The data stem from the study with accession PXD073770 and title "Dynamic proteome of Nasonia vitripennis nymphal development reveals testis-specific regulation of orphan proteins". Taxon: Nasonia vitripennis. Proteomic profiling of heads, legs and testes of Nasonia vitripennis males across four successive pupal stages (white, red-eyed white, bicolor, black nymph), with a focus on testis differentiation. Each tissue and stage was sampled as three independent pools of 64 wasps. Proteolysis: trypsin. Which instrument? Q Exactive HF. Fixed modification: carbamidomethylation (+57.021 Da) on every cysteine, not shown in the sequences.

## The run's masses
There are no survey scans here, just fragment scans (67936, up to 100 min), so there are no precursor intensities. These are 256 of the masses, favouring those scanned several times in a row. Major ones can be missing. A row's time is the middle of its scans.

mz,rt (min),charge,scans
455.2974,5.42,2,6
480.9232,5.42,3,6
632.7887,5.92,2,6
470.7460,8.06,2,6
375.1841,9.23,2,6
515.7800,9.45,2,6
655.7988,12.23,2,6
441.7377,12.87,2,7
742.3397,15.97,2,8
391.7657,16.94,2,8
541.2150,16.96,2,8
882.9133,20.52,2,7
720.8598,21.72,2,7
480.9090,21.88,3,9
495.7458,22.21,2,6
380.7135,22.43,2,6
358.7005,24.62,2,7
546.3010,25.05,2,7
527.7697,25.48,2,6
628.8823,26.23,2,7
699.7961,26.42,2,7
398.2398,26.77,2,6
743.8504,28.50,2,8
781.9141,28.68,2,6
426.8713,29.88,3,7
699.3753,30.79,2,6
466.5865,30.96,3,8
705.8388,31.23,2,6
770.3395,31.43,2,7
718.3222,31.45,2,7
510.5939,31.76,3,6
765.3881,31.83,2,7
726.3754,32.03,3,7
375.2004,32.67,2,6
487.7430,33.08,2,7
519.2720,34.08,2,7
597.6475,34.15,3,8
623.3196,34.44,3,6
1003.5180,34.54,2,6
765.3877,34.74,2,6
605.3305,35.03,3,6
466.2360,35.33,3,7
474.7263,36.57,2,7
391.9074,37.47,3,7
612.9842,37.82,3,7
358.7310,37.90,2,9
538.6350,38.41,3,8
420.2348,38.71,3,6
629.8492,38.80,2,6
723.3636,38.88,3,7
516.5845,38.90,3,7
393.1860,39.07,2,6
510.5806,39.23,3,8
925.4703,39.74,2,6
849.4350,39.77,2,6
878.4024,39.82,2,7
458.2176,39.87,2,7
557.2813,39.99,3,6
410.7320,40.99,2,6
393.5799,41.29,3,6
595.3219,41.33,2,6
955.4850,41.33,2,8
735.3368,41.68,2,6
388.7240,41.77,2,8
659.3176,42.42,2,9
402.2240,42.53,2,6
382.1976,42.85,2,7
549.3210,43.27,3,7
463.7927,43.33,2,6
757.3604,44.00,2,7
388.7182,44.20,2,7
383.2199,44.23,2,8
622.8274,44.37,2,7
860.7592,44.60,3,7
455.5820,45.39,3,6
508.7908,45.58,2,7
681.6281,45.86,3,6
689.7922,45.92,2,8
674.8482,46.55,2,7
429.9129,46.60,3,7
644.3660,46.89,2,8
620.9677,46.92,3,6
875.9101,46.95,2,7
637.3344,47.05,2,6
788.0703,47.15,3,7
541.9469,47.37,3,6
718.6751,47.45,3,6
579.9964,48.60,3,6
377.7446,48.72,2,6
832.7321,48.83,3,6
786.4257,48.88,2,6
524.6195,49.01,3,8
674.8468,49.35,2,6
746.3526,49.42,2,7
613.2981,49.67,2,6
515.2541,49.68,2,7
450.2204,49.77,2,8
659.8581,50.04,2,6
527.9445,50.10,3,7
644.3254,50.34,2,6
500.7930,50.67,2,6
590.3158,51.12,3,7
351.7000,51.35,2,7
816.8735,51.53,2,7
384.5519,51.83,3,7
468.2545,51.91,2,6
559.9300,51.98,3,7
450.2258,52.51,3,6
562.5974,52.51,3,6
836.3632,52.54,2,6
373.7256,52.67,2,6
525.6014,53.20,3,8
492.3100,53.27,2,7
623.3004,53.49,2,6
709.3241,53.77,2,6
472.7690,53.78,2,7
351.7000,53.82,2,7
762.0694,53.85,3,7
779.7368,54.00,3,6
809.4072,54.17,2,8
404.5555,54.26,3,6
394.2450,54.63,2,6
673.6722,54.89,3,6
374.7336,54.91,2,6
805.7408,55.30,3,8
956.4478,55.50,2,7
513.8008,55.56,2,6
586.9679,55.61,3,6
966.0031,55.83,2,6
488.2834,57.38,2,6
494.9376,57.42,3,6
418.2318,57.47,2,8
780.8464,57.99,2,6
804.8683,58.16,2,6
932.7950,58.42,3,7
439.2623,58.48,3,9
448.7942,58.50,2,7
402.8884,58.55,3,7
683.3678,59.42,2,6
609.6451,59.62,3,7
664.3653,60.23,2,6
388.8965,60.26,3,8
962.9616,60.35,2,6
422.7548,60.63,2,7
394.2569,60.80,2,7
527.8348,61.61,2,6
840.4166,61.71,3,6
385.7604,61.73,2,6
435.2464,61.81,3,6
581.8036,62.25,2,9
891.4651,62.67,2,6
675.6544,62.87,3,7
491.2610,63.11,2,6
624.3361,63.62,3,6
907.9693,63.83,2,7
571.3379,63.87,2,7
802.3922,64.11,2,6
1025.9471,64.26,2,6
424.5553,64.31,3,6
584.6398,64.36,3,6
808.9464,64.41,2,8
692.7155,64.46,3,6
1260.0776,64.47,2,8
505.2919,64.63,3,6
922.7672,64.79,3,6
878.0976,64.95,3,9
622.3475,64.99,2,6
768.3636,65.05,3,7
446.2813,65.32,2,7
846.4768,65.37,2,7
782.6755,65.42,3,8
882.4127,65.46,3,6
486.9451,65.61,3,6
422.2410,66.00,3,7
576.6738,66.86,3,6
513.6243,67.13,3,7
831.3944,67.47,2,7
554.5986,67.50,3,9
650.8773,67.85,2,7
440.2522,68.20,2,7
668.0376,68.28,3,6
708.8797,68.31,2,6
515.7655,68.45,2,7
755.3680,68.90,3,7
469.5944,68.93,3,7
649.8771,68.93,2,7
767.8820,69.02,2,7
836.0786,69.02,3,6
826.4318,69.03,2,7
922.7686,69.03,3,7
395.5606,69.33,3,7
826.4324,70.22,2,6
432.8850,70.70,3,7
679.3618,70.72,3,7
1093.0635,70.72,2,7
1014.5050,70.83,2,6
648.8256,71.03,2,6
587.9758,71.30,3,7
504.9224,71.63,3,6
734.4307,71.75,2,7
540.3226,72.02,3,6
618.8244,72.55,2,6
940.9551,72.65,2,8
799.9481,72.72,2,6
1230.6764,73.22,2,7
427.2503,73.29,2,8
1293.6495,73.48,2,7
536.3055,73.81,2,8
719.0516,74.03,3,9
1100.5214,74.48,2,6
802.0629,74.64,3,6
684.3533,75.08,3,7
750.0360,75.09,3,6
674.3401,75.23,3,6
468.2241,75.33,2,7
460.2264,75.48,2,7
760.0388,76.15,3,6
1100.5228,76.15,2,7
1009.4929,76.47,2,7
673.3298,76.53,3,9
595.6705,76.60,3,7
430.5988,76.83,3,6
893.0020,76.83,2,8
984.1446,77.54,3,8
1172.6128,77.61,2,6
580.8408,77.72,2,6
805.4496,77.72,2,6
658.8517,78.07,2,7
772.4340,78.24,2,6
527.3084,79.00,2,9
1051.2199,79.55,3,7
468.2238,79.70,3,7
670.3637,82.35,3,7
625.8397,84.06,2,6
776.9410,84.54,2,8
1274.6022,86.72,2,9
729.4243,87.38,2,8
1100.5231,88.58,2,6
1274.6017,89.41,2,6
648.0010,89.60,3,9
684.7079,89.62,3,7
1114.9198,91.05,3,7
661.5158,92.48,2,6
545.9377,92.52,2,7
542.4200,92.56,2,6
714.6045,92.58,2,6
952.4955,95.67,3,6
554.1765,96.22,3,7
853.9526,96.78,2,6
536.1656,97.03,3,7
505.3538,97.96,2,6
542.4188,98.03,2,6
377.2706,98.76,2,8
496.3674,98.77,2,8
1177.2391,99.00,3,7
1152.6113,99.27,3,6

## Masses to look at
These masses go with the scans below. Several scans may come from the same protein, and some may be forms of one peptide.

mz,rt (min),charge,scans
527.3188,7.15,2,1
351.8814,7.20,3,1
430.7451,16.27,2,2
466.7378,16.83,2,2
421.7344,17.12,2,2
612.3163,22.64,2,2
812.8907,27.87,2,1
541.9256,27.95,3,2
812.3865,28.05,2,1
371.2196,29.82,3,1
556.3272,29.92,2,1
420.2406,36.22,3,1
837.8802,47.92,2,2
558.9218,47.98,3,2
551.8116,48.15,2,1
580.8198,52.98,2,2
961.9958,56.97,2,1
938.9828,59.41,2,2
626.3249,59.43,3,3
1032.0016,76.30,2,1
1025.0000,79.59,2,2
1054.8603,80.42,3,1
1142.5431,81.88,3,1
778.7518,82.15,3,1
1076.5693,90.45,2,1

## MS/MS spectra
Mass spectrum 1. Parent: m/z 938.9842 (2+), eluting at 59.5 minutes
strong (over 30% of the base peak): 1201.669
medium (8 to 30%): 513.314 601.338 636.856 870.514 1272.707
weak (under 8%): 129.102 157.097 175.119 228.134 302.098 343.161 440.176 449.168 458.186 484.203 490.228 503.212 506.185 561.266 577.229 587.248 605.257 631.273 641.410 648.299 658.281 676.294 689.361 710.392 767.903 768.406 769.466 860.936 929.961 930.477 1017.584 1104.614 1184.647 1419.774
Proposed peptides:
- GVADDFAPSFTQKPQLR (0.99)
Annotated peaks: 129.102 = a2; 157.097 = b2; 175.119 = y1; 228.134 = b3; 302.098 = ADD internal; 343.161 = b4; 440.176 = b5-H2O; 449.168 = ADDF internal; 458.186 = b5; 513.314 = y4; 561.266 = PSFTQ internal; 587.248 = b6-H2O; 601.338 = y10 2+; 605.257 = b6; 636.856 = y11 2+; 641.410 = y5; 648.299 = a7; 658.281 = b7-H2O; 676.294 = b7; 689.361 = PSFTQK internal; 710.392 = y12 2+; 767.903 = y13 2+; 768.406 = y13 2+ 13C; 769.466 = y6; 860.936 = y15 2+; 870.514 = y7; 1017.584 = y8; 1104.614 = y9; 1184.647 = y10-NH3; 1201.669 = y10; 1272.707 = y11; 1419.774 = y12

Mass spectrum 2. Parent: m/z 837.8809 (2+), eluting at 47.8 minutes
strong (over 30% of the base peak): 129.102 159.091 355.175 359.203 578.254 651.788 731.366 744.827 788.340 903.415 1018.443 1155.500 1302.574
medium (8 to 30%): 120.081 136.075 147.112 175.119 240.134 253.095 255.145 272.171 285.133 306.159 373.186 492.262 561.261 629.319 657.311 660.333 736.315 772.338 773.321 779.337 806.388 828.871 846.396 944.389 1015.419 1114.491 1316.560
Proposed peptides:
- VSWFHDGDAVSDSPR (0.99)
Annotated peaks: 120.081 = imm. F; 159.091 = imm. W; 175.119 = y1; 255.145 = y2-NH3; 272.171 = y2; 285.133 = FH internal; 355.175 = b3-H2O; 359.203 = y3; 373.186 = b3; 561.261 = y5; 578.254 = y11 2+; 629.319 = a5; 651.788 = y12 2+; 657.311 = b5; 660.333 = y6; 731.366 = y7; 736.315 = y13-NH3 2+; 744.827 = y13 2+; 772.338 = b6; 779.337 = y14-H2O 2+; 788.340 = y14 2+; 828.871 = p-H2O 2+; 846.396 = y8; 903.415 = y9; 944.389 = b8; 1015.419 = b9; 1018.443 = y10; 1114.491 = b10; 1155.500 = y11; 1302.574 = y12; 1316.560 = b12

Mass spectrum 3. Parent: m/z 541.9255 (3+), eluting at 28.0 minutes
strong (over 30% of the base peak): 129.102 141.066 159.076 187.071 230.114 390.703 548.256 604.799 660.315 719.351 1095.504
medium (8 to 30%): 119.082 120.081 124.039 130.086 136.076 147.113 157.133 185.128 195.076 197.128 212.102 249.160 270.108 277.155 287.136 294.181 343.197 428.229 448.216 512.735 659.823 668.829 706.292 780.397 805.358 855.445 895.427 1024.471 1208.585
Proposed peptides:
- GETQLAEDDRTNFK (0.99)
Annotated peaks: 120.081 = imm. F; 129.102 = y1-H2O; 130.086 = y1-NH3; 147.113 = y1; 157.133 = LA-CO internal; 159.076 = a2; 185.128 = LA internal; 187.071 = b2; 212.102 = TQ-H2O internal; 230.114 = TQ internal; 270.108 = b3-H2O; 277.155 = y2-NH3; 294.181 = y2; 343.197 = TQL internal; 390.703 = y6 2+; 448.216 = y7 2+; 512.735 = y8 2+; 548.256 = y9 2+; 604.799 = y10 2+; 659.823 = y11-H2O 2+; 660.315 = y11-NH3 2+; 668.829 = y11 2+; 719.351 = y12 2+; 780.397 = y6; 895.427 = y7; 1024.471 = y8; 1095.504 = y9; 1208.585 = y10

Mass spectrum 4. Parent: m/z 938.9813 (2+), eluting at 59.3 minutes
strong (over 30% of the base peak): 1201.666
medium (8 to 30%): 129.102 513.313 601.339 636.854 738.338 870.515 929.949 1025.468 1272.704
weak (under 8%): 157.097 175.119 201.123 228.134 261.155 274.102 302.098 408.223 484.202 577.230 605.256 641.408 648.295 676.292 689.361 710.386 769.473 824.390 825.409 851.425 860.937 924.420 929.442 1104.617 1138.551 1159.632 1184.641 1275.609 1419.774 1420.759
The same precursor as scan 1 and at about the same time. The peaks in common include scan 1's y9, y10, y10 2+, y11, y11 2+, y12, y12 2+ and y15 2+.
Proposed peptides:
- GVADDFAPSFTQKPQLR (0.99)
Annotated peaks: 129.102 = a2; 157.097 = b2; 175.119 = y1; 228.134 = b3; 302.098 = ADD internal; 513.313 = y4; 601.339 = y10 2+; 605.256 = b6; 636.854 = y11 2+; 641.408 = y5; 648.295 = a7; 676.292 = b7; 689.361 = PSFTQK internal; 710.386 = y12 2+; 769.473 = y6; 825.409 = y14 2+; 860.937 = y15 2+; 870.515 = y7; 1104.617 = y9; 1184.641 = y10-NH3; 1201.666 = y10; 1272.704 = y11; 1419.774 = y12
Likely interfering peptide: EVTGDVHLTWNSEFNK, charge 2, m/z 938.45; its peaks: 261.155 = y2; 408.223 = y3; 738.338 = b7; 851.425 = b8; 924.420 = y7; 1025.468 = y8; 1138.551 = b10; 1275.609 = y10

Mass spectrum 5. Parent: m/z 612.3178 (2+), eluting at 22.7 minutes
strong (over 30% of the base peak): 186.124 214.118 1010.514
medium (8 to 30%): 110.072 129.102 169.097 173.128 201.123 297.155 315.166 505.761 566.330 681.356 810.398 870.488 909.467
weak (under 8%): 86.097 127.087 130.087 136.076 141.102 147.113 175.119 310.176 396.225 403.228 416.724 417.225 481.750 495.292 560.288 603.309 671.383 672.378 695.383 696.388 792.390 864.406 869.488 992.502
Proposed peptides:
- NVTVEDAGKYK (0.99)
Annotated peaks: 129.102 = y1-H2O; 130.087 = y1-NH3; 136.076 = imm. Y; 147.113 = y1; 173.128 = VT-CO internal; 186.124 = a2; 201.123 = VT internal; 214.118 = b2; 297.155 = b3-H2O; 310.176 = y2; 315.166 = b3; 396.225 = b4-H2O; 495.292 = y4; 505.761 = y9 2+; 566.330 = y5; 603.309 = p-H2O 2+; 681.356 = y6; 792.390 = y7-H2O; 810.398 = y7; 909.467 = y8; 992.502 = y9-H2O; 1010.514 = y9

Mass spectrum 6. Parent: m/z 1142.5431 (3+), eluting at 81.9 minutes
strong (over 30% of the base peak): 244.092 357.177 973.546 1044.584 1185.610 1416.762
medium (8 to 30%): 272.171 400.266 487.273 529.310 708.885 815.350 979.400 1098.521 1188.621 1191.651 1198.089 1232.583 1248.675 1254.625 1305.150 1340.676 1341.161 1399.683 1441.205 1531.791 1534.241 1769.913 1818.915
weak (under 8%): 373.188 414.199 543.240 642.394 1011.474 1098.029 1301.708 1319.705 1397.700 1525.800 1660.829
Proposed peptides:
- NELGESNATISLNFDSAEDPAGFAPSFIEKPR selected as M+2 (0.99)
Annotated peaks: 244.092 = b2; 272.171 = y2; 357.177 = b3; 373.188 = PAGF internal; 400.266 = y3; 414.199 = b4; 487.273 = y8 2+; 529.310 = y4; 543.240 = b5; 642.394 = y5; 708.885 = y13 2+; 815.350 = b8; 973.546 = y8; 1011.474 = b10-H2O; 1044.584 = y9; 1098.029 = y20 2+; 1098.521 = y20 2+ 13C; 1191.651 = y10; 1198.089 = y22 2+; 1248.675 = y11; 1254.625 = y23 2+; 1301.708 = y12-H2O; 1305.150 = y24 2+; 1319.705 = y12; 1340.676 = y25 2+; 1397.700 = y26 2+; 1416.762 = y13; 1441.205 = y27 2+; 1531.791 = y14; 1534.241 = y29 2+; 1660.829 = y15; 1818.915 = y17

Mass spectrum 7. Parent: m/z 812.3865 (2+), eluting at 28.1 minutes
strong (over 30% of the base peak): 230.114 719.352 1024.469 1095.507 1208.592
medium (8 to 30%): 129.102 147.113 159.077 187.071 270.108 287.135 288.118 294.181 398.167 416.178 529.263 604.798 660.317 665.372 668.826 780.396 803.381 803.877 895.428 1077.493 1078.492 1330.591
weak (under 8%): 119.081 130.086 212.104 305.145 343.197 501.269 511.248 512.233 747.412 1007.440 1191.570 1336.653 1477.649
The same neutral mass as scan 3, at another charge and at about the same time. The peaks in common include that scan's y6, y7, y8, y9, y10, y10 2+, y11 2+ and y12 2+.
Proposed peptides:
- GETQLAEDDRTNFK (0.99)
Annotated peaks: 129.102 = y1-H2O; 130.086 = y1-NH3; 147.113 = y1; 159.077 = a2; 187.071 = b2; 212.104 = TQ-H2O internal; 230.114 = TQ internal; 270.108 = b3-H2O; 288.118 = b3; 294.181 = y2; 343.197 = TQL internal; 398.167 = b4-H2O; 416.178 = b4; 501.269 = a5; 511.248 = b5-H2O; 512.233 = b5-NH3; 529.263 = b5; 604.798 = y10 2+; 660.317 = y11-NH3 2+; 665.372 = y5; 668.826 = y11 2+; 719.352 = y12 2+; 780.396 = y6; 803.381 = p-H2O 2+; 803.877 = p-NH3 2+; 895.428 = y7; 1007.440 = y8-NH3; 1024.469 = y8; 1077.493 = y9-H2O; 1095.507 = y9; 1191.570 = y10-NH3; 1208.592 = y10; 1330.591 = b12; 1336.653 = y11; 1477.649 = b13

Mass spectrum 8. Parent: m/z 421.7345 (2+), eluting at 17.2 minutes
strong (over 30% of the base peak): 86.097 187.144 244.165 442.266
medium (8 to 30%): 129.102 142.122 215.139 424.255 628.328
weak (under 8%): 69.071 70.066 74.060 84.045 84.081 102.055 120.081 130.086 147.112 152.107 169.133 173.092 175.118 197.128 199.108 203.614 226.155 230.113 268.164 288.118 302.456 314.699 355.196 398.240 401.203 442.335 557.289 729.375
Proposed peptides:
- ITADPTPK (0.99)
Annotated peaks: 70.066 = imm. P; 74.060 = imm. T; 84.081 = imm. K-NH3; 86.097 = imm. L/I; 129.102 = y1-H2O; 130.086 = y1-NH3; 147.112 = y1; 173.092 = TA internal; 187.144 = a2; 197.128 = b2-H2O; 199.108 = PT internal; 215.139 = b2; 226.155 = y2-H2O; 244.165 = y2; 268.164 = b3-H2O; 288.118 = TAD internal; 401.203 = b4; 424.255 = y4-H2O; 442.266 = y4; 557.289 = y5; 628.328 = y6; 729.375 = y7

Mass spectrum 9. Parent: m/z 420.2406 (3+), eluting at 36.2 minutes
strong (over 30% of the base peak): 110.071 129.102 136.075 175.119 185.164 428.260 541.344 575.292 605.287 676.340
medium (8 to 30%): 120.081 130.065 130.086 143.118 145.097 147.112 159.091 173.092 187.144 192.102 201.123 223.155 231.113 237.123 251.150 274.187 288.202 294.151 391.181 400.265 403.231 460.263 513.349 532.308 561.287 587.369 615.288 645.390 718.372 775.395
Proposed peptides:
- RASIIISDEVR (0.99)
Annotated peaks: 175.119 = y1; 274.187 = y2; 400.265 = a4; 403.231 = y3; 428.260 = b4; 513.349 = a5; 541.344 = b5; 605.287 = y5; 718.372 = y6

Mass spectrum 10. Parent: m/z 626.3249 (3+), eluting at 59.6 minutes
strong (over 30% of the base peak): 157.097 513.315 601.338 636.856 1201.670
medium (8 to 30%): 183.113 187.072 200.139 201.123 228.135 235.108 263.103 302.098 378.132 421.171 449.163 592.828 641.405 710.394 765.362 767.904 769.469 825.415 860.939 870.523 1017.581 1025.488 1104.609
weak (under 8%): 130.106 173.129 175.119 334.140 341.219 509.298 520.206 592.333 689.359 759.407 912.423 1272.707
Same neutral mass as scan 1, in a different charge state and at about the same time. Recurring here: scan 1's y9, y10, y10 2+, y11, y11 2+, y12 2+, y13 2+ and y15 2+.
Proposed peptides:
- GVADDFAPSFTQKPQLR (0.99)
Annotated peaks: 157.097 = b2; 175.119 = y1; 187.072 = AD internal; 200.139 = a3; 228.135 = b3; 235.108 = SF internal; 263.103 = DF internal; 302.098 = ADD internal; 334.140 = DFA internal; 378.132 = DDF internal; 509.298 = y8 2+; 513.315 = y4; 592.333 = y10-H2O 2+; 592.828 = y10-NH3 2+; 601.338 = y10 2+; 636.856 = y11 2+; 641.405 = y5; 689.359 = PSFTQK internal; 710.394 = y12 2+; 767.904 = y13 2+; 769.469 = y6; 825.415 = y14 2+; 860.939 = y15 2+; 870.523 = y7; 1017.581 = y8; 1104.609 = y9; 1201.670 = y10; 1272.707 = y11

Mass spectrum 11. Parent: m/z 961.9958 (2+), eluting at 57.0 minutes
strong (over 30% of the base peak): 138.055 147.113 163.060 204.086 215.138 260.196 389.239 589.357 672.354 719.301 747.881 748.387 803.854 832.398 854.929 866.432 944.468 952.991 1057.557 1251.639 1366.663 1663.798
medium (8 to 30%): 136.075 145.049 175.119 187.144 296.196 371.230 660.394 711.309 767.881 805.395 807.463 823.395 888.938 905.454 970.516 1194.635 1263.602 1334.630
Proposed peptides:
- LTVDKDGHSYFASLEIK (0.99)
Annotated peaks: 136.075 = imm. Y; 147.113 = y1; 187.144 = a2; 215.138 = b2; 260.196 = y2; 296.196 = b3-H2O; 371.230 = y3-H2O; 389.239 = y3; 589.357 = y5; 660.394 = y6; 672.354 = b6; 747.881 = y13 2+; 748.387 = y13 2+ 13C; 767.881 = b14 2+; 805.395 = y14 2+; 807.463 = y7; 823.395 = b15-H2O 2+; 832.398 = b15 2+; 854.929 = y15 2+; 866.432 = b8; 888.938 = b16 2+; 905.454 = y16 2+; 952.991 = p-H2O 2+; 970.516 = y8; 1057.557 = y9; 1251.639 = y11; 1263.602 = b11; 1334.630 = b12; 1366.663 = y12; 1663.798 = b15

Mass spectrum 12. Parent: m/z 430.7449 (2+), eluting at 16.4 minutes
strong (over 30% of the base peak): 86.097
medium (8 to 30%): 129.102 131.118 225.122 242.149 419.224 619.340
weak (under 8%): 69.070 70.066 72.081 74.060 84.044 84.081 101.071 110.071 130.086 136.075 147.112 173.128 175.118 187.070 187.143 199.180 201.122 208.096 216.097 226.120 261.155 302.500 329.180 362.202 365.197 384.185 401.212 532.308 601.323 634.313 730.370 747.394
Proposed peptides:
- IQSIGTNK (0.99)
Annotated peaks: 74.060 = imm. T; 84.044 = imm. Q-NH3; 84.081 = imm. K-NH3; 86.097 = imm. L/I; 101.071 = imm. Q; 129.102 = y1-H2O; 130.086 = y1-NH3; 147.112 = y1; 173.128 = SI-CO internal; 201.122 = SI internal; 216.097 = QS internal; 225.122 = b2-NH3; 242.149 = b2; 261.155 = y2; 329.180 = b3; 362.202 = y3; 365.197 = y7-H2O 2+; 401.212 = y4-H2O; 419.224 = y4; 532.308 = y5; 601.323 = y6-H2O; 619.340 = y6; 730.370 = y7-NH3; 747.394 = y7

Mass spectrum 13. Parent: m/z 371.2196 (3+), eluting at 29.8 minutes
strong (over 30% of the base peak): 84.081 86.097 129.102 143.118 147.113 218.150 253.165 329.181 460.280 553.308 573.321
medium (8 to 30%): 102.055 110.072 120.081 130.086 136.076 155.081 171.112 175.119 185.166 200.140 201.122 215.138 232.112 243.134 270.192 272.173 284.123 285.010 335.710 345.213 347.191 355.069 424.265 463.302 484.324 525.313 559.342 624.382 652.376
Proposed peptides:
- LRPGEVLEAK (0.99)
Annotated peaks: 84.081 = imm. K-NH3; 86.097 = imm. L/I; 102.055 = imm. E; 129.102 = y1-H2O; 130.086 = y1-NH3; 147.113 = y1; 155.081 = PG internal; 175.119 = b3-H2O 2+; 200.140 = y2-H2O; 201.122 = y2-NH3; 215.138 = LE-CO internal; 218.150 = y2; 243.134 = LE internal; 253.165 = b2-NH3; 270.192 = b2; 284.123 = PGE internal; 329.181 = y3-H2O; 347.191 = y3; 424.265 = b4; 460.280 = y4; 525.313 = a5; 553.308 = b5; 559.342 = y5; 624.382 = a6; 652.376 = b6

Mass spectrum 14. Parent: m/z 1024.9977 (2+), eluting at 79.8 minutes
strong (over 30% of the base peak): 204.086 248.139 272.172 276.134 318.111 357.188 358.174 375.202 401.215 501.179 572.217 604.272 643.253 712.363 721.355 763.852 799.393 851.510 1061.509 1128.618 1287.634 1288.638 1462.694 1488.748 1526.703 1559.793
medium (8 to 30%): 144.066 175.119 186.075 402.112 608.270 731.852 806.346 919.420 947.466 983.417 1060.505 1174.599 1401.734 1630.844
Proposed peptides:
- MGEVAASIN[Deamidated]LNFSPVDEPR selected as M+2 (0.90)
Annotated peaks: 175.119 = y1; 272.172 = y2; 318.111 = b3; 375.202 = LNF internal; 401.215 = y3; 712.363 = y6; 799.393 = y7; 1060.505 = y9; 1061.509 = y9 13C; 1488.748 = y13

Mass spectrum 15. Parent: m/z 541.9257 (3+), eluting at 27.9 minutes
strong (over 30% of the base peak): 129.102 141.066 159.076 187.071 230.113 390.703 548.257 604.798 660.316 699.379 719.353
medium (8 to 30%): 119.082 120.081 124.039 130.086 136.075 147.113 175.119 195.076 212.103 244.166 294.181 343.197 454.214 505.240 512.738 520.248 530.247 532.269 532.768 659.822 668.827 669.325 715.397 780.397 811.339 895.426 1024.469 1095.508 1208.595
Same precursor as scan 3 and at about the same time. The peaks in common include scan 3's y8, y8 2+, y9, y9 2+, y10, y10 2+, y11 2+ and y12 2+.
Proposed peptides:
- GETQLAEDDRTNFK (0.99)
Annotated peaks: 120.081 = imm. F; 129.102 = y1-H2O; 130.086 = y1-NH3; 147.113 = y1; 159.076 = a2; 187.071 = b2; 212.103 = TQ-H2O internal; 230.113 = TQ internal; 294.181 = y2; 343.197 = TQL internal; 390.703 = y6 2+; 512.738 = y8 2+; 548.257 = y9 2+; 604.798 = y10 2+; 659.822 = y11-H2O 2+; 660.316 = y11-NH3 2+; 668.827 = y11 2+; 669.325 = y11 2+ 13C; 719.353 = y12 2+; 780.397 = y6; 895.426 = y7; 1024.469 = y8; 1095.508 = y9; 1208.595 = y10

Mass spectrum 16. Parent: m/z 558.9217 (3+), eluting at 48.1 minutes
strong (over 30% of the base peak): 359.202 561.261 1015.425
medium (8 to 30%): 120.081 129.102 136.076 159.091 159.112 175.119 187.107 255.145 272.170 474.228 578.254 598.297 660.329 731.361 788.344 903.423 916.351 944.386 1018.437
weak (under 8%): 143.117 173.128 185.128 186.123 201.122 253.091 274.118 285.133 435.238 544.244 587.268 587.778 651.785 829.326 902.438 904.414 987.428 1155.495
Same neutral mass as scan 2, in a different charge state and at about the same time. Recurring here: that scan's y6, y7, y9, y10, y11, y11 2+, y12 2+ and y14 2+.
Proposed peptides:
- VSWFHDGDAVSDSPR (0.99)
Annotated peaks: 120.081 = imm. F; 159.091 = imm. W; 159.112 = a2; 175.119 = y1; 187.107 = b2; 253.091 = HD internal; 255.145 = y2-NH3; 272.170 = y2; 274.118 = SW internal; 285.133 = FH internal; 359.202 = y3; 474.228 = y4; 561.261 = y5; 578.254 = y11 2+; 651.785 = y12 2+; 660.329 = y6; 731.361 = y7; 788.344 = y14 2+; 903.423 = y9; 944.386 = b8; 987.428 = a9; 1015.425 = b9; 1018.437 = y10; 1155.495 = y11

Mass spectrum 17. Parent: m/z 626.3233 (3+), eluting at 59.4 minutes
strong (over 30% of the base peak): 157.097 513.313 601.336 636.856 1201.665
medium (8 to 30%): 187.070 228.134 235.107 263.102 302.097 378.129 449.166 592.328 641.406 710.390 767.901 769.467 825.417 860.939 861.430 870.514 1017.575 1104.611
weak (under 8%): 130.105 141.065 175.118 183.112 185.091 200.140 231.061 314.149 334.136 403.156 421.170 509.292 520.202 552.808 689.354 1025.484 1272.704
Same neutral mass as scan 4, in a different charge state and at about the same time. Shared peaks include that scan's y9, y10, y10 2+, y11, y11 2+, y12 2+, y14 2+ and y15 2+.
Proposed peptides:
- GVADDFAPSFTQKPQLR (0.99)
Annotated peaks: 157.097 = b2; 175.118 = y1; 185.091 = PS internal; 187.070 = AD internal; 200.140 = a3; 228.134 = b3; 231.061 = DD internal; 235.107 = SF internal; 263.102 = DF internal; 302.097 = ADD internal; 334.136 = DFA internal; 378.129 = DDF internal; 449.166 = ADDF internal; 509.292 = y8 2+; 513.313 = y4; 552.808 = y9 2+; 592.328 = y10-H2O 2+; 601.336 = y10 2+; 636.856 = y11 2+; 641.406 = y5; 710.390 = y12 2+; 767.901 = y13 2+; 769.467 = y6; 825.417 = y14 2+; 860.939 = y15 2+; 870.514 = y7; 1017.575 = y8; 1104.611 = y9; 1201.665 = y10; 1272.704 = y11

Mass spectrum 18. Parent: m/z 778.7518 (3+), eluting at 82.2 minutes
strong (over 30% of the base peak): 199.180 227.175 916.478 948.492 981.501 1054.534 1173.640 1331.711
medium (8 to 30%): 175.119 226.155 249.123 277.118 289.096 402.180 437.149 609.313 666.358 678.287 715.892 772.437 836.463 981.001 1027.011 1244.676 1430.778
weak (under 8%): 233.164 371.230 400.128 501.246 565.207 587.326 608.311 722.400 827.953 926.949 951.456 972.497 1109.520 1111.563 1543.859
Proposed peptides:
- LIFECQLVSAPKPEITWFR (0.99)
Annotated peaks: 175.119 = y1; 199.180 = a2; 226.155 = PK internal; 227.175 = b2; 249.123 = FE-CO internal; 277.118 = FE internal; 289.096 = CQ internal; 371.230 = LVSA internal; 402.180 = CQL internal; 437.149 = FEC internal; 501.246 = CQLV internal; 565.207 = FECQ internal; 587.326 = y9 2+; 609.313 = y4; 666.358 = y11 2+; 715.892 = y12 2+; 722.400 = y5; 772.437 = y13 2+; 827.953 = y14-NH3 2+; 836.463 = y14 2+; 916.478 = y15 2+; 948.492 = y7; 981.001 = y16 2+; 981.501 = y16 2+ 13C; 1054.534 = y17 2+; 1173.640 = y9; 1244.676 = y10; 1331.711 = y11; 1430.778 = y12; 1543.859 = y13

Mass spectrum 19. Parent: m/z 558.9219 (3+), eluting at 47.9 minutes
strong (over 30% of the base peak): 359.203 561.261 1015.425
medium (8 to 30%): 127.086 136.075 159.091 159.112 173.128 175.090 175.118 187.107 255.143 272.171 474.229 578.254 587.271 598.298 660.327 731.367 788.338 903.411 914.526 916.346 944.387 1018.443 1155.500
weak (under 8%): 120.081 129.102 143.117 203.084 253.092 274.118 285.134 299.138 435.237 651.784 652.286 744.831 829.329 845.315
Same precursor as scan 16 and at about the same time. The peaks in common include that scan's y6, y7, y9, y10, y11, y11 2+, y12 2+ and y14 2+.
Proposed peptides:
- VSWFHDGDAVSDSPR (0.99)
Annotated peaks: 120.081 = imm. F; 159.091 = imm. W; 159.112 = a2; 175.118 = y1; 187.107 = b2; 253.092 = HD internal; 255.143 = y2-NH3; 272.171 = y2; 274.118 = SW internal; 285.134 = FH internal; 359.203 = y3; 474.229 = y4; 561.261 = y5; 578.254 = y11 2+; 651.784 = y12 2+; 652.286 = y12 2+ 13C; 660.327 = y6; 731.367 = y7; 744.831 = y13 2+; 788.338 = y14 2+; 903.411 = y9; 944.387 = b8; 1015.425 = b9; 1018.443 = y10; 1155.500 = y11

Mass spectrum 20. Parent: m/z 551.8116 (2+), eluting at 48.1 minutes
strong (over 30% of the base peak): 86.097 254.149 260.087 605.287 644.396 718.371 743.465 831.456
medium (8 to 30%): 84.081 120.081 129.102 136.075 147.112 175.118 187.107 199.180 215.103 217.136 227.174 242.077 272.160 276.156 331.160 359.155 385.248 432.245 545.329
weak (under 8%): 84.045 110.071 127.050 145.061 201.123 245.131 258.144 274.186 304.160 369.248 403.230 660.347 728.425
Relative to scan 9, this peptide measures about 156.09 Da lighter. The peaks in common include that scan's y1, y2, y3, y5 and y6.
Proposed peptides:
- ASIIISDEVR (0.95)
Annotated peaks: 84.045 = imm. E-H2O; 86.097 = imm. L/I; 175.118 = y1; 199.180 = II-CO internal; 201.123 = SI internal; 227.174 = II internal; 254.149 = b3-H2O; 272.160 = b3; 274.186 = y2; 403.230 = y3; 605.287 = y5; 718.371 = y6; 831.456 = y7
Likely interfering peptide: GSDVVVLGVEK, charge 2, m/z 551.31; its peaks: 145.061 = b2; 147.112 = y1; 260.087 = b3; 276.156 = y2; 359.155 = b4; 432.245 = y4; 545.329 = y5; 644.396 = y6; 743.465 = y7

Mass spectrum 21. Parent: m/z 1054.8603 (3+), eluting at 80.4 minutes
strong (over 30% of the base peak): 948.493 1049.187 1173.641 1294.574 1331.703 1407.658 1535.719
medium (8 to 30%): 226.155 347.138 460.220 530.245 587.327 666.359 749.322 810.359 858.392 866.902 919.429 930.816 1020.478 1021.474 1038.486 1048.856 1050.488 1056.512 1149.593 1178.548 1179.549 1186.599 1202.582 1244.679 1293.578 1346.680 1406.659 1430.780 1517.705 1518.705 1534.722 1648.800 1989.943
Compared with scan 18, this peptide measures about 828.33 Da heavier. Recurring here: scan 18's y7, y9, y9 2+, y10, y11, y11 2+ and y12.
Proposed peptides:
- QEDEGNRLIFECQLVSAPKPEITWFR (0.90)
Annotated peaks: 226.155 = PK internal; 587.327 = y9 2+; 666.359 = y11 2+; 810.359 = b13 2+; 858.392 = b14-NH3 2+; 866.902 = b14 2+; 930.816 = y23 3+; 948.493 = y7; 1038.486 = b9-NH3; 1048.856 = p-H2O 3+; 1049.187 = p-NH3 3+; 1173.641 = y9; 1202.582 = b10; 1244.679 = y10; 1331.703 = y11; 1430.780 = y12; 1989.943 = b17
Likely interfering peptide: TNMLLQLDGTTAVCEDIGR, charge 2, m/z 1054.00; its peaks: 347.138 = b3; 460.220 = b4; 749.322 = y6; 919.429 = y8; 1020.478 = y9; 1178.548 = y11; 1293.578 = y12; 1406.659 = y13; 1534.722 = y14

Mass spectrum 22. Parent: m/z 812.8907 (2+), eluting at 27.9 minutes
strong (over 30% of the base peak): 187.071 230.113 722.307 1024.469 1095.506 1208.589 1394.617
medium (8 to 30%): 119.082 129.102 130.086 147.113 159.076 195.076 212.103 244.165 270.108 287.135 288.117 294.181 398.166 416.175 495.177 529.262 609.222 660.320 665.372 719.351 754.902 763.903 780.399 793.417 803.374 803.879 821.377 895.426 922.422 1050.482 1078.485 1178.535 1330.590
Proposed peptides:
- GETQLAEDDRTNFK selected as M+1 (0.99)
Annotated peaks: 129.102 = y1-H2O; 130.086 = y1-NH3; 147.113 = y1; 159.076 = a2; 187.071 = b2; 212.103 = TQ-H2O internal; 230.113 = TQ internal; 270.108 = b3-H2O; 288.117 = b3; 294.181 = y2; 398.166 = b4-H2O; 416.175 = b4; 529.262 = b5; 660.320 = y11-NH3 2+; 665.372 = y5; 719.351 = y12 2+; 780.399 = y6; 803.374 = p-H2O 2+; 803.879 = p-H2O 2+ 13C; 895.426 = y7; 1024.469 = y8; 1078.485 = y9-NH3; 1095.506 = y9; 1208.589 = y10; 1330.590 = b12

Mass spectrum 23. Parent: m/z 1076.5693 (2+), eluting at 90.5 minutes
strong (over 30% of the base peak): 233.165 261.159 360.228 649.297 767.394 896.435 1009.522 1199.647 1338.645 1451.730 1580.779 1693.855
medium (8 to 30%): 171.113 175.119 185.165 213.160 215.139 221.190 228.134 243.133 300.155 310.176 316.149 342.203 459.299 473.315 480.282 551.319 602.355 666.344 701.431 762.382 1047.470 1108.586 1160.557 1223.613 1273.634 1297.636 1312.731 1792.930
Proposed peptides:
- FLVVLELDDVIETDAGLYK (0.90)
Annotated peaks: 171.113 = GL internal; 185.165 = LV-CO internal; 213.160 = LV internal; 215.139 = LE-CO internal; 233.165 = a2; 243.133 = LE internal; 261.159 = b2; 310.176 = y2; 342.203 = VLE internal; 360.228 = b3; 459.299 = b4; 480.282 = y4; 551.319 = y5; 666.344 = y6; 701.431 = b6; 767.394 = y7; 896.435 = y8; 1009.522 = y9; 1108.586 = y10; 1223.613 = y11; 1338.645 = y12; 1451.730 = y13; 1580.779 = y14; 1693.855 = y15; 1792.930 = y16

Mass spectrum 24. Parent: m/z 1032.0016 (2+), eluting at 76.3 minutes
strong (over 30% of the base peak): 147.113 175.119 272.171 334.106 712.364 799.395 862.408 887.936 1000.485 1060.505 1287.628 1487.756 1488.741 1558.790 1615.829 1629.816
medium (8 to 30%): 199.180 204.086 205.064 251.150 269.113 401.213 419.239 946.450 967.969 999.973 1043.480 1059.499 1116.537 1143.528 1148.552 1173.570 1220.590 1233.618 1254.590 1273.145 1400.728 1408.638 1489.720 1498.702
Proposed peptides:
- M[Oxidation]GEVAASINLNFSPVDEPR selected as M+1 (0.99)
Annotated peaks: 175.119 = y1; 205.064 = b2; 272.171 = y2; 334.106 = b3; 401.213 = y3; 712.364 = y6; 799.395 = y7; 946.450 = y8; 1043.480 = y9-NH3; 1060.505 = y9; 1116.537 = b11; 1173.570 = y10; 1287.628 = y11; 1400.728 = y12; 1487.756 = y13; 1558.790 = y14; 1629.816 = y15

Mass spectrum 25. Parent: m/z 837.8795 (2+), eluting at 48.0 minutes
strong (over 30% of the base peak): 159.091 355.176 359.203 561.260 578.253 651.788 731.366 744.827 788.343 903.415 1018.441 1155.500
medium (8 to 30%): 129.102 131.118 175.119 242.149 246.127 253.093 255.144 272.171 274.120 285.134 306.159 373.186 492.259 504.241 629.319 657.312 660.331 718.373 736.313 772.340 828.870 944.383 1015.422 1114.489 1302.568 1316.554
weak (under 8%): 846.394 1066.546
Same neutral mass as scan 19, at another charge and at about the same time. Recurring here: that scan's y7, y9, y10, y11, y11 2+, y12 2+, y13 2+ and y14 2+.
Proposed peptides:
- VSWFHDGDAVSDSPR (0.99)
Annotated peaks: 159.091 = imm. W; 175.119 = y1; 253.093 = HD internal; 255.144 = y2-NH3; 272.171 = y2; 274.120 = SW internal; 285.134 = FH internal; 355.176 = b3-H2O; 359.203 = y3; 373.186 = b3; 561.260 = y5; 578.253 = y11 2+; 629.319 = a5; 651.788 = y12 2+; 657.312 = b5; 660.331 = y6; 731.366 = y7; 736.313 = y13-NH3 2+; 744.827 = y13 2+; 772.340 = b6; 788.343 = y14 2+; 828.870 = p-H2O 2+; 846.394 = y8; 903.415 = y9; 944.383 = b8; 1015.422 = b9; 1018.441 = y10; 1114.489 = b10; 1155.500 = y11; 1302.568 = y12; 1316.554 = b12

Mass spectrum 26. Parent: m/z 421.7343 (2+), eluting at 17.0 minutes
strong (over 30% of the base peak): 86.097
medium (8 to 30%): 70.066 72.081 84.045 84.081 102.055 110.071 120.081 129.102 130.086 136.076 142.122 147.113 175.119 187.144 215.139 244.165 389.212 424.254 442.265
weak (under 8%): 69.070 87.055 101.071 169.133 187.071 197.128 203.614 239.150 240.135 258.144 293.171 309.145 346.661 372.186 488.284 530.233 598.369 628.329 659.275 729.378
Same precursor as scan 8 and at about the same time. Recurring here: scan 8's b2, y1, y2, y4, y6 and y7.
Proposed peptides:
- ITADPTPK (0.99)
Annotated peaks: 70.066 = imm. P; 84.081 = imm. K-NH3; 86.097 = imm. L/I; 129.102 = y1-H2O; 130.086 = y1-NH3; 147.113 = y1; 187.071 = AD internal; 187.144 = a2; 197.128 = b2-H2O; 215.139 = b2; 244.165 = y2; 424.254 = y4-H2O; 442.265 = y4; 628.329 = y6; 729.378 = y7

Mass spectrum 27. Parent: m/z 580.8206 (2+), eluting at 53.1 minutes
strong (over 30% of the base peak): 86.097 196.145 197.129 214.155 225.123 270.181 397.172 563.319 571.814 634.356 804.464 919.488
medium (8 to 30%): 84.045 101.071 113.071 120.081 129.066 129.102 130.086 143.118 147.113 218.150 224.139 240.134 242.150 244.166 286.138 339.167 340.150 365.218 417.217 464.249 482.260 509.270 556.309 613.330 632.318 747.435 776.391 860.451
Proposed peptides:
- QIDGIAPTFAK (0.99)
Annotated peaks: 84.045 = imm. Q-NH3; 86.097 = imm. L/I; 101.071 = a1; 120.081 = imm. F; 129.102 = y1-H2O; 130.086 = y1-NH3; 147.113 = y1; 214.155 = a2; 218.150 = y2; 224.139 = b2-H2O; 225.123 = b2-NH3; 242.150 = b2; 286.138 = IDG internal; 339.167 = b3-H2O; 340.150 = b3-NH3; 365.218 = y3; 397.172 = b4-NH3; 509.270 = b5-H2O; 563.319 = y5; 571.814 = p-H2O 2+; 634.356 = y6; 747.435 = y7; 804.464 = y8; 919.488 = y9

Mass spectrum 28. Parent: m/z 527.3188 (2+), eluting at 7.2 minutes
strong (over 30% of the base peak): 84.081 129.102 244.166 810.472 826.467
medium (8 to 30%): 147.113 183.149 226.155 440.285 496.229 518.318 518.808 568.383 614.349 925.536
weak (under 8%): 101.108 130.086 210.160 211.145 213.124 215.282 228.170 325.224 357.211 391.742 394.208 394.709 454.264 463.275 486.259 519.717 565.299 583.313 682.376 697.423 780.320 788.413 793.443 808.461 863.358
Proposed peptides:
- KVEEKPVPK (0.99)
Annotated peaks: 84.081 = imm. K-NH3; 101.108 = a1; 129.102 = y1-H2O; 130.086 = y1-NH3; 147.113 = y1; 210.160 = b2-H2O; 211.145 = b2-NH3; 226.155 = y2-H2O; 228.170 = b2; 244.166 = y2; 325.224 = y3-H2O; 357.211 = b3; 440.285 = y4; 454.264 = b8 2+; 463.275 = y8 2+; 486.259 = b4; 518.318 = p-H2O 2+; 518.808 = p-NH3 2+; 568.383 = y5; 614.349 = b5; 697.423 = y6; 793.443 = b7-NH3; 808.461 = y7-H2O; 810.472 = b7; 826.467 = y7; 925.536 = y8

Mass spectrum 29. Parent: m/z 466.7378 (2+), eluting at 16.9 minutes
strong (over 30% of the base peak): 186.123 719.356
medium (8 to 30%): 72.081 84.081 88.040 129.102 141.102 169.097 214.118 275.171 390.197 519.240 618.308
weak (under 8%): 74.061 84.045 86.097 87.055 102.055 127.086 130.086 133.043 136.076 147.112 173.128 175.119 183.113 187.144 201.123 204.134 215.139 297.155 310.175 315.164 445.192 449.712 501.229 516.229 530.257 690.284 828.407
Compared with scan 5, this peptide measures about 291.16 Da lighter. Shared peaks include that scan's b2, b3 and y1. Shifted by that mass: that scan's y4 to 204.134 (y2 here), y5 to 275.171 (y3 here), y6 to 390.197 (y4 here), y7 to 519.240 (y5 here), y8 to 618.308 (y6 here).
Proposed peptides:
- NVTVEDAGK (0.99)
Annotated peaks: 72.081 = imm. V; 74.061 = imm. T; 84.045 = imm. E-H2O; 84.081 = imm. K-NH3; 87.055 = a1; 88.040 = imm. D; 102.055 = imm. E; 129.102 = y1-H2O; 130.086 = y1-NH3; 147.112 = y1; 173.128 = VT-CO internal; 183.113 = VT-H2O internal; 186.123 = a2; 201.123 = VT internal; 204.134 = y2; 214.118 = b2; 275.171 = y3; 297.155 = b3-H2O; 315.164 = b3; 390.197 = y4; 445.192 = TVED internal; 501.229 = y5-H2O; 519.240 = y5; 618.308 = y6; 719.356 = y7

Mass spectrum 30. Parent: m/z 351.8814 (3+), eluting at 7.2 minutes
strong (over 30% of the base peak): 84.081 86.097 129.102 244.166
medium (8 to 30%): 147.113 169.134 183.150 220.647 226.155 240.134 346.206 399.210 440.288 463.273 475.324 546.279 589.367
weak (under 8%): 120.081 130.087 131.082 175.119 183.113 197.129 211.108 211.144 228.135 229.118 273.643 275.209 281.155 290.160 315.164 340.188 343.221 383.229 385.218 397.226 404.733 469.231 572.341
Same neutral mass as scan 28, at another charge and at about the same time. The peaks in common include that scan's y1, y2, y4 and y8 2+.
Proposed peptides:
- KVEEKPVPK (0.99)
Annotated peaks: 84.081 = imm. K-NH3; 129.102 = y1-H2O; 130.087 = y1-NH3; 147.113 = y1; 211.144 = b2-NH3; 220.647 = y4 2+; 226.155 = y2-H2O; 244.166 = y2; 340.188 = b3-NH3; 346.206 = p-NH3 3+; 397.226 = b7-NH3 2+; 404.733 = y7-H2O 2+; 440.288 = y4; 463.273 = y8 2+; 469.231 = b4-NH3

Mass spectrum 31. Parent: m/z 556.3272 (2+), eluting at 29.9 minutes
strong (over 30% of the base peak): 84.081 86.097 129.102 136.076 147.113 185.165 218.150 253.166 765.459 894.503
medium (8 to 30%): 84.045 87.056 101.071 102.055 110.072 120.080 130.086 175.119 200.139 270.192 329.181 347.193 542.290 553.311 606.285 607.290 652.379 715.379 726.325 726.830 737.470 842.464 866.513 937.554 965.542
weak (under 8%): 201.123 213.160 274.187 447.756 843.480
Same neutral mass as scan 13, at another charge and at about the same time. Shared peaks include that scan's b2, b5, b6, y1, y2 and y3.
Proposed peptides:
- LRPGEVLEAK (0.99)
Annotated peaks: 84.045 = imm. E-H2O; 84.081 = imm. K-NH3; 86.097 = imm. L/I; 102.055 = imm. E; 129.102 = y1-H2O; 130.086 = y1-NH3; 147.113 = y1; 185.165 = VL-CO internal; 200.139 = y2-H2O; 201.123 = y2-NH3; 213.160 = VL internal; 218.150 = y2; 253.166 = b2-NH3; 270.192 = b2; 329.181 = y3-H2O; 347.193 = y3; 447.756 = b8 2+; 553.311 = b5; 652.379 = b6; 737.470 = a7; 765.459 = b7; 842.464 = y8; 866.513 = a8; 894.503 = b8; 965.542 = b9

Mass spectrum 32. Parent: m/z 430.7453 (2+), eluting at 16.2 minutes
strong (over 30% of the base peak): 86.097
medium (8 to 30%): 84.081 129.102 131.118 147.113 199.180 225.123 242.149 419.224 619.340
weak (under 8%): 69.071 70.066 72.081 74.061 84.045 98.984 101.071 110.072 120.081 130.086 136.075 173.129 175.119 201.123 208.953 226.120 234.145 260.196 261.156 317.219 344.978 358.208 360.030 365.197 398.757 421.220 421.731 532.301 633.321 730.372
The same precursor as scan 12 and at about the same time. The peaks in common include that scan's b2, y1, y2, y4 and y6.
Proposed peptides:
- IQSIGTNK (0.99)
Annotated peaks: 74.061 = imm. T; 84.045 = imm. Q-NH3; 84.081 = imm. K-NH3; 86.097 = imm. L/I; 101.071 = imm. Q; 129.102 = y1-H2O; 130.086 = y1-NH3; 147.113 = y1; 173.129 = SI-CO internal; 201.123 = SI internal; 225.123 = b2-NH3; 242.149 = b2; 261.156 = y2; 365.197 = y7-H2O 2+; 419.224 = y4; 619.340 = y6; 730.372 = y7-NH3

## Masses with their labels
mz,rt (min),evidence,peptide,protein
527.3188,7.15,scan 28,KVEEKPVPK,a variant or close relative of non-specific serine/threonine protein kinase (A0A7M7T6N7)
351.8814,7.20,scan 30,KVEEKPVPK,a variant or close relative of non-specific serine/threonine protein kinase (A0A7M7T6N7)
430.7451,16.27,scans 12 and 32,IQSIGTNK,non-specific serine/threonine protein kinase (A0A7M7T6N7)
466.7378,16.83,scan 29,NVTVEDAGK,non-specific serine/threonine protein kinase (A0A7M7T6N7)
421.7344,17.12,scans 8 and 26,ITADPTPK,non-specific serine/threonine protein kinase (A0A7M7T6N7)
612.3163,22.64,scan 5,NVTVEDAGKYK,non-specific serine/threonine protein kinase (A0A7M7T6N7)
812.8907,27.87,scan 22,GETQLAEDDRTNFK selected as M+1,non-specific serine/threonine protein kinase (A0A7M7T6N7)
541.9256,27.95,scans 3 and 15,GETQLAEDDRTNFK,non-specific serine/threonine protein kinase (A0A7M7T6N7)
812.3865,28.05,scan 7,GETQLAEDDRTNFK,non-specific serine/threonine protein kinase (A0A7M7T6N7)
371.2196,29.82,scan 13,LRPGEVLEAK,a variant or close relative of non-specific serine/threonine protein kinase (A0A7M7T6N7)
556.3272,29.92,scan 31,LRPGEVLEAK,a variant or close relative of non-specific serine/threonine protein kinase (A0A7M7T6N7)
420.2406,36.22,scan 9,RASIIISDEVR,a variant or close relative of non-specific serine/threonine protein kinase (A0A7M7T6N7)
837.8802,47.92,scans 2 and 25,VSWFHDGDAVSDSPR,non-specific serine/threonine protein kinase (A0A7M7T6N7)
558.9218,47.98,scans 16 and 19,VSWFHDGDAVSDSPR,non-specific serine/threonine protein kinase (A0A7M7T6N7)
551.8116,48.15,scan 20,ASIIISDEVR,a variant or close relative of non-specific serine/threonine protein kinase (A0A7M7T6N7)
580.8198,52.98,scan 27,QIDGIAPTFAK,non-specific serine/threonine protein kinase (A0A7M7T6N7)
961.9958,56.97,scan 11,LTVDKDGHSYFASLEIK,non-specific serine/threonine protein kinase (A0A7M7T6N7)
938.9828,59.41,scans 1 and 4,GVADDFAPSFTQKPQLR,non-specific serine/threonine protein kinase (A0A7M7T6N7)
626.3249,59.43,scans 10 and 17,GVADDFAPSFTQKPQLR,non-specific serine/threonine protein kinase (A0A7M7T6N7)
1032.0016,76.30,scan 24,M[Oxidation]GEVAASINLNFSPVDEPR selected as M+1,non-specific serine/threonine protein kinase (A0A7M7T6N7)
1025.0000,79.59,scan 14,MGEVAASIN[Deamidated]LNFSPVDEPR selected as M+2,non-specific serine/threonine protein kinase (A0A7M7T6N7)
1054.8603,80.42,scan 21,QEDEGNRLIFECQLVSAPKPEITWFR,non-specific serine/threonine protein kinase (A0A7M7T6N7)
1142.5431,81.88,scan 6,NELGESNATISLNFDSAEDPAGFAPSFIEKPR selected as M+2,a variant or close relative of non-specific serine/threonine protein kinase (A0A7M7T6N7)
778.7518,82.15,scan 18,LIFECQLVSAPKPEITWFR,non-specific serine/threonine protein kinase (A0A7M7T6N7)
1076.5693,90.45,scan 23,FLVVLELDDVIETDAGLYK,non-specific serine/threonine protein kinase (A0A7M7T6N7)

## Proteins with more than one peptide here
- Scans 1, 2, 3, 4, 5, 6, 7, 8, 9, 10, 11, 12, 13, 14, 15, 16, 17, 18, 19, 20, 21, 22, 23, 24, 25, 26, 27, 28, 29, 30, 31 and 32: 18 peptides of non-specific serine/threonine protein kinase (A0A7M7T6N7) or of its close relatives.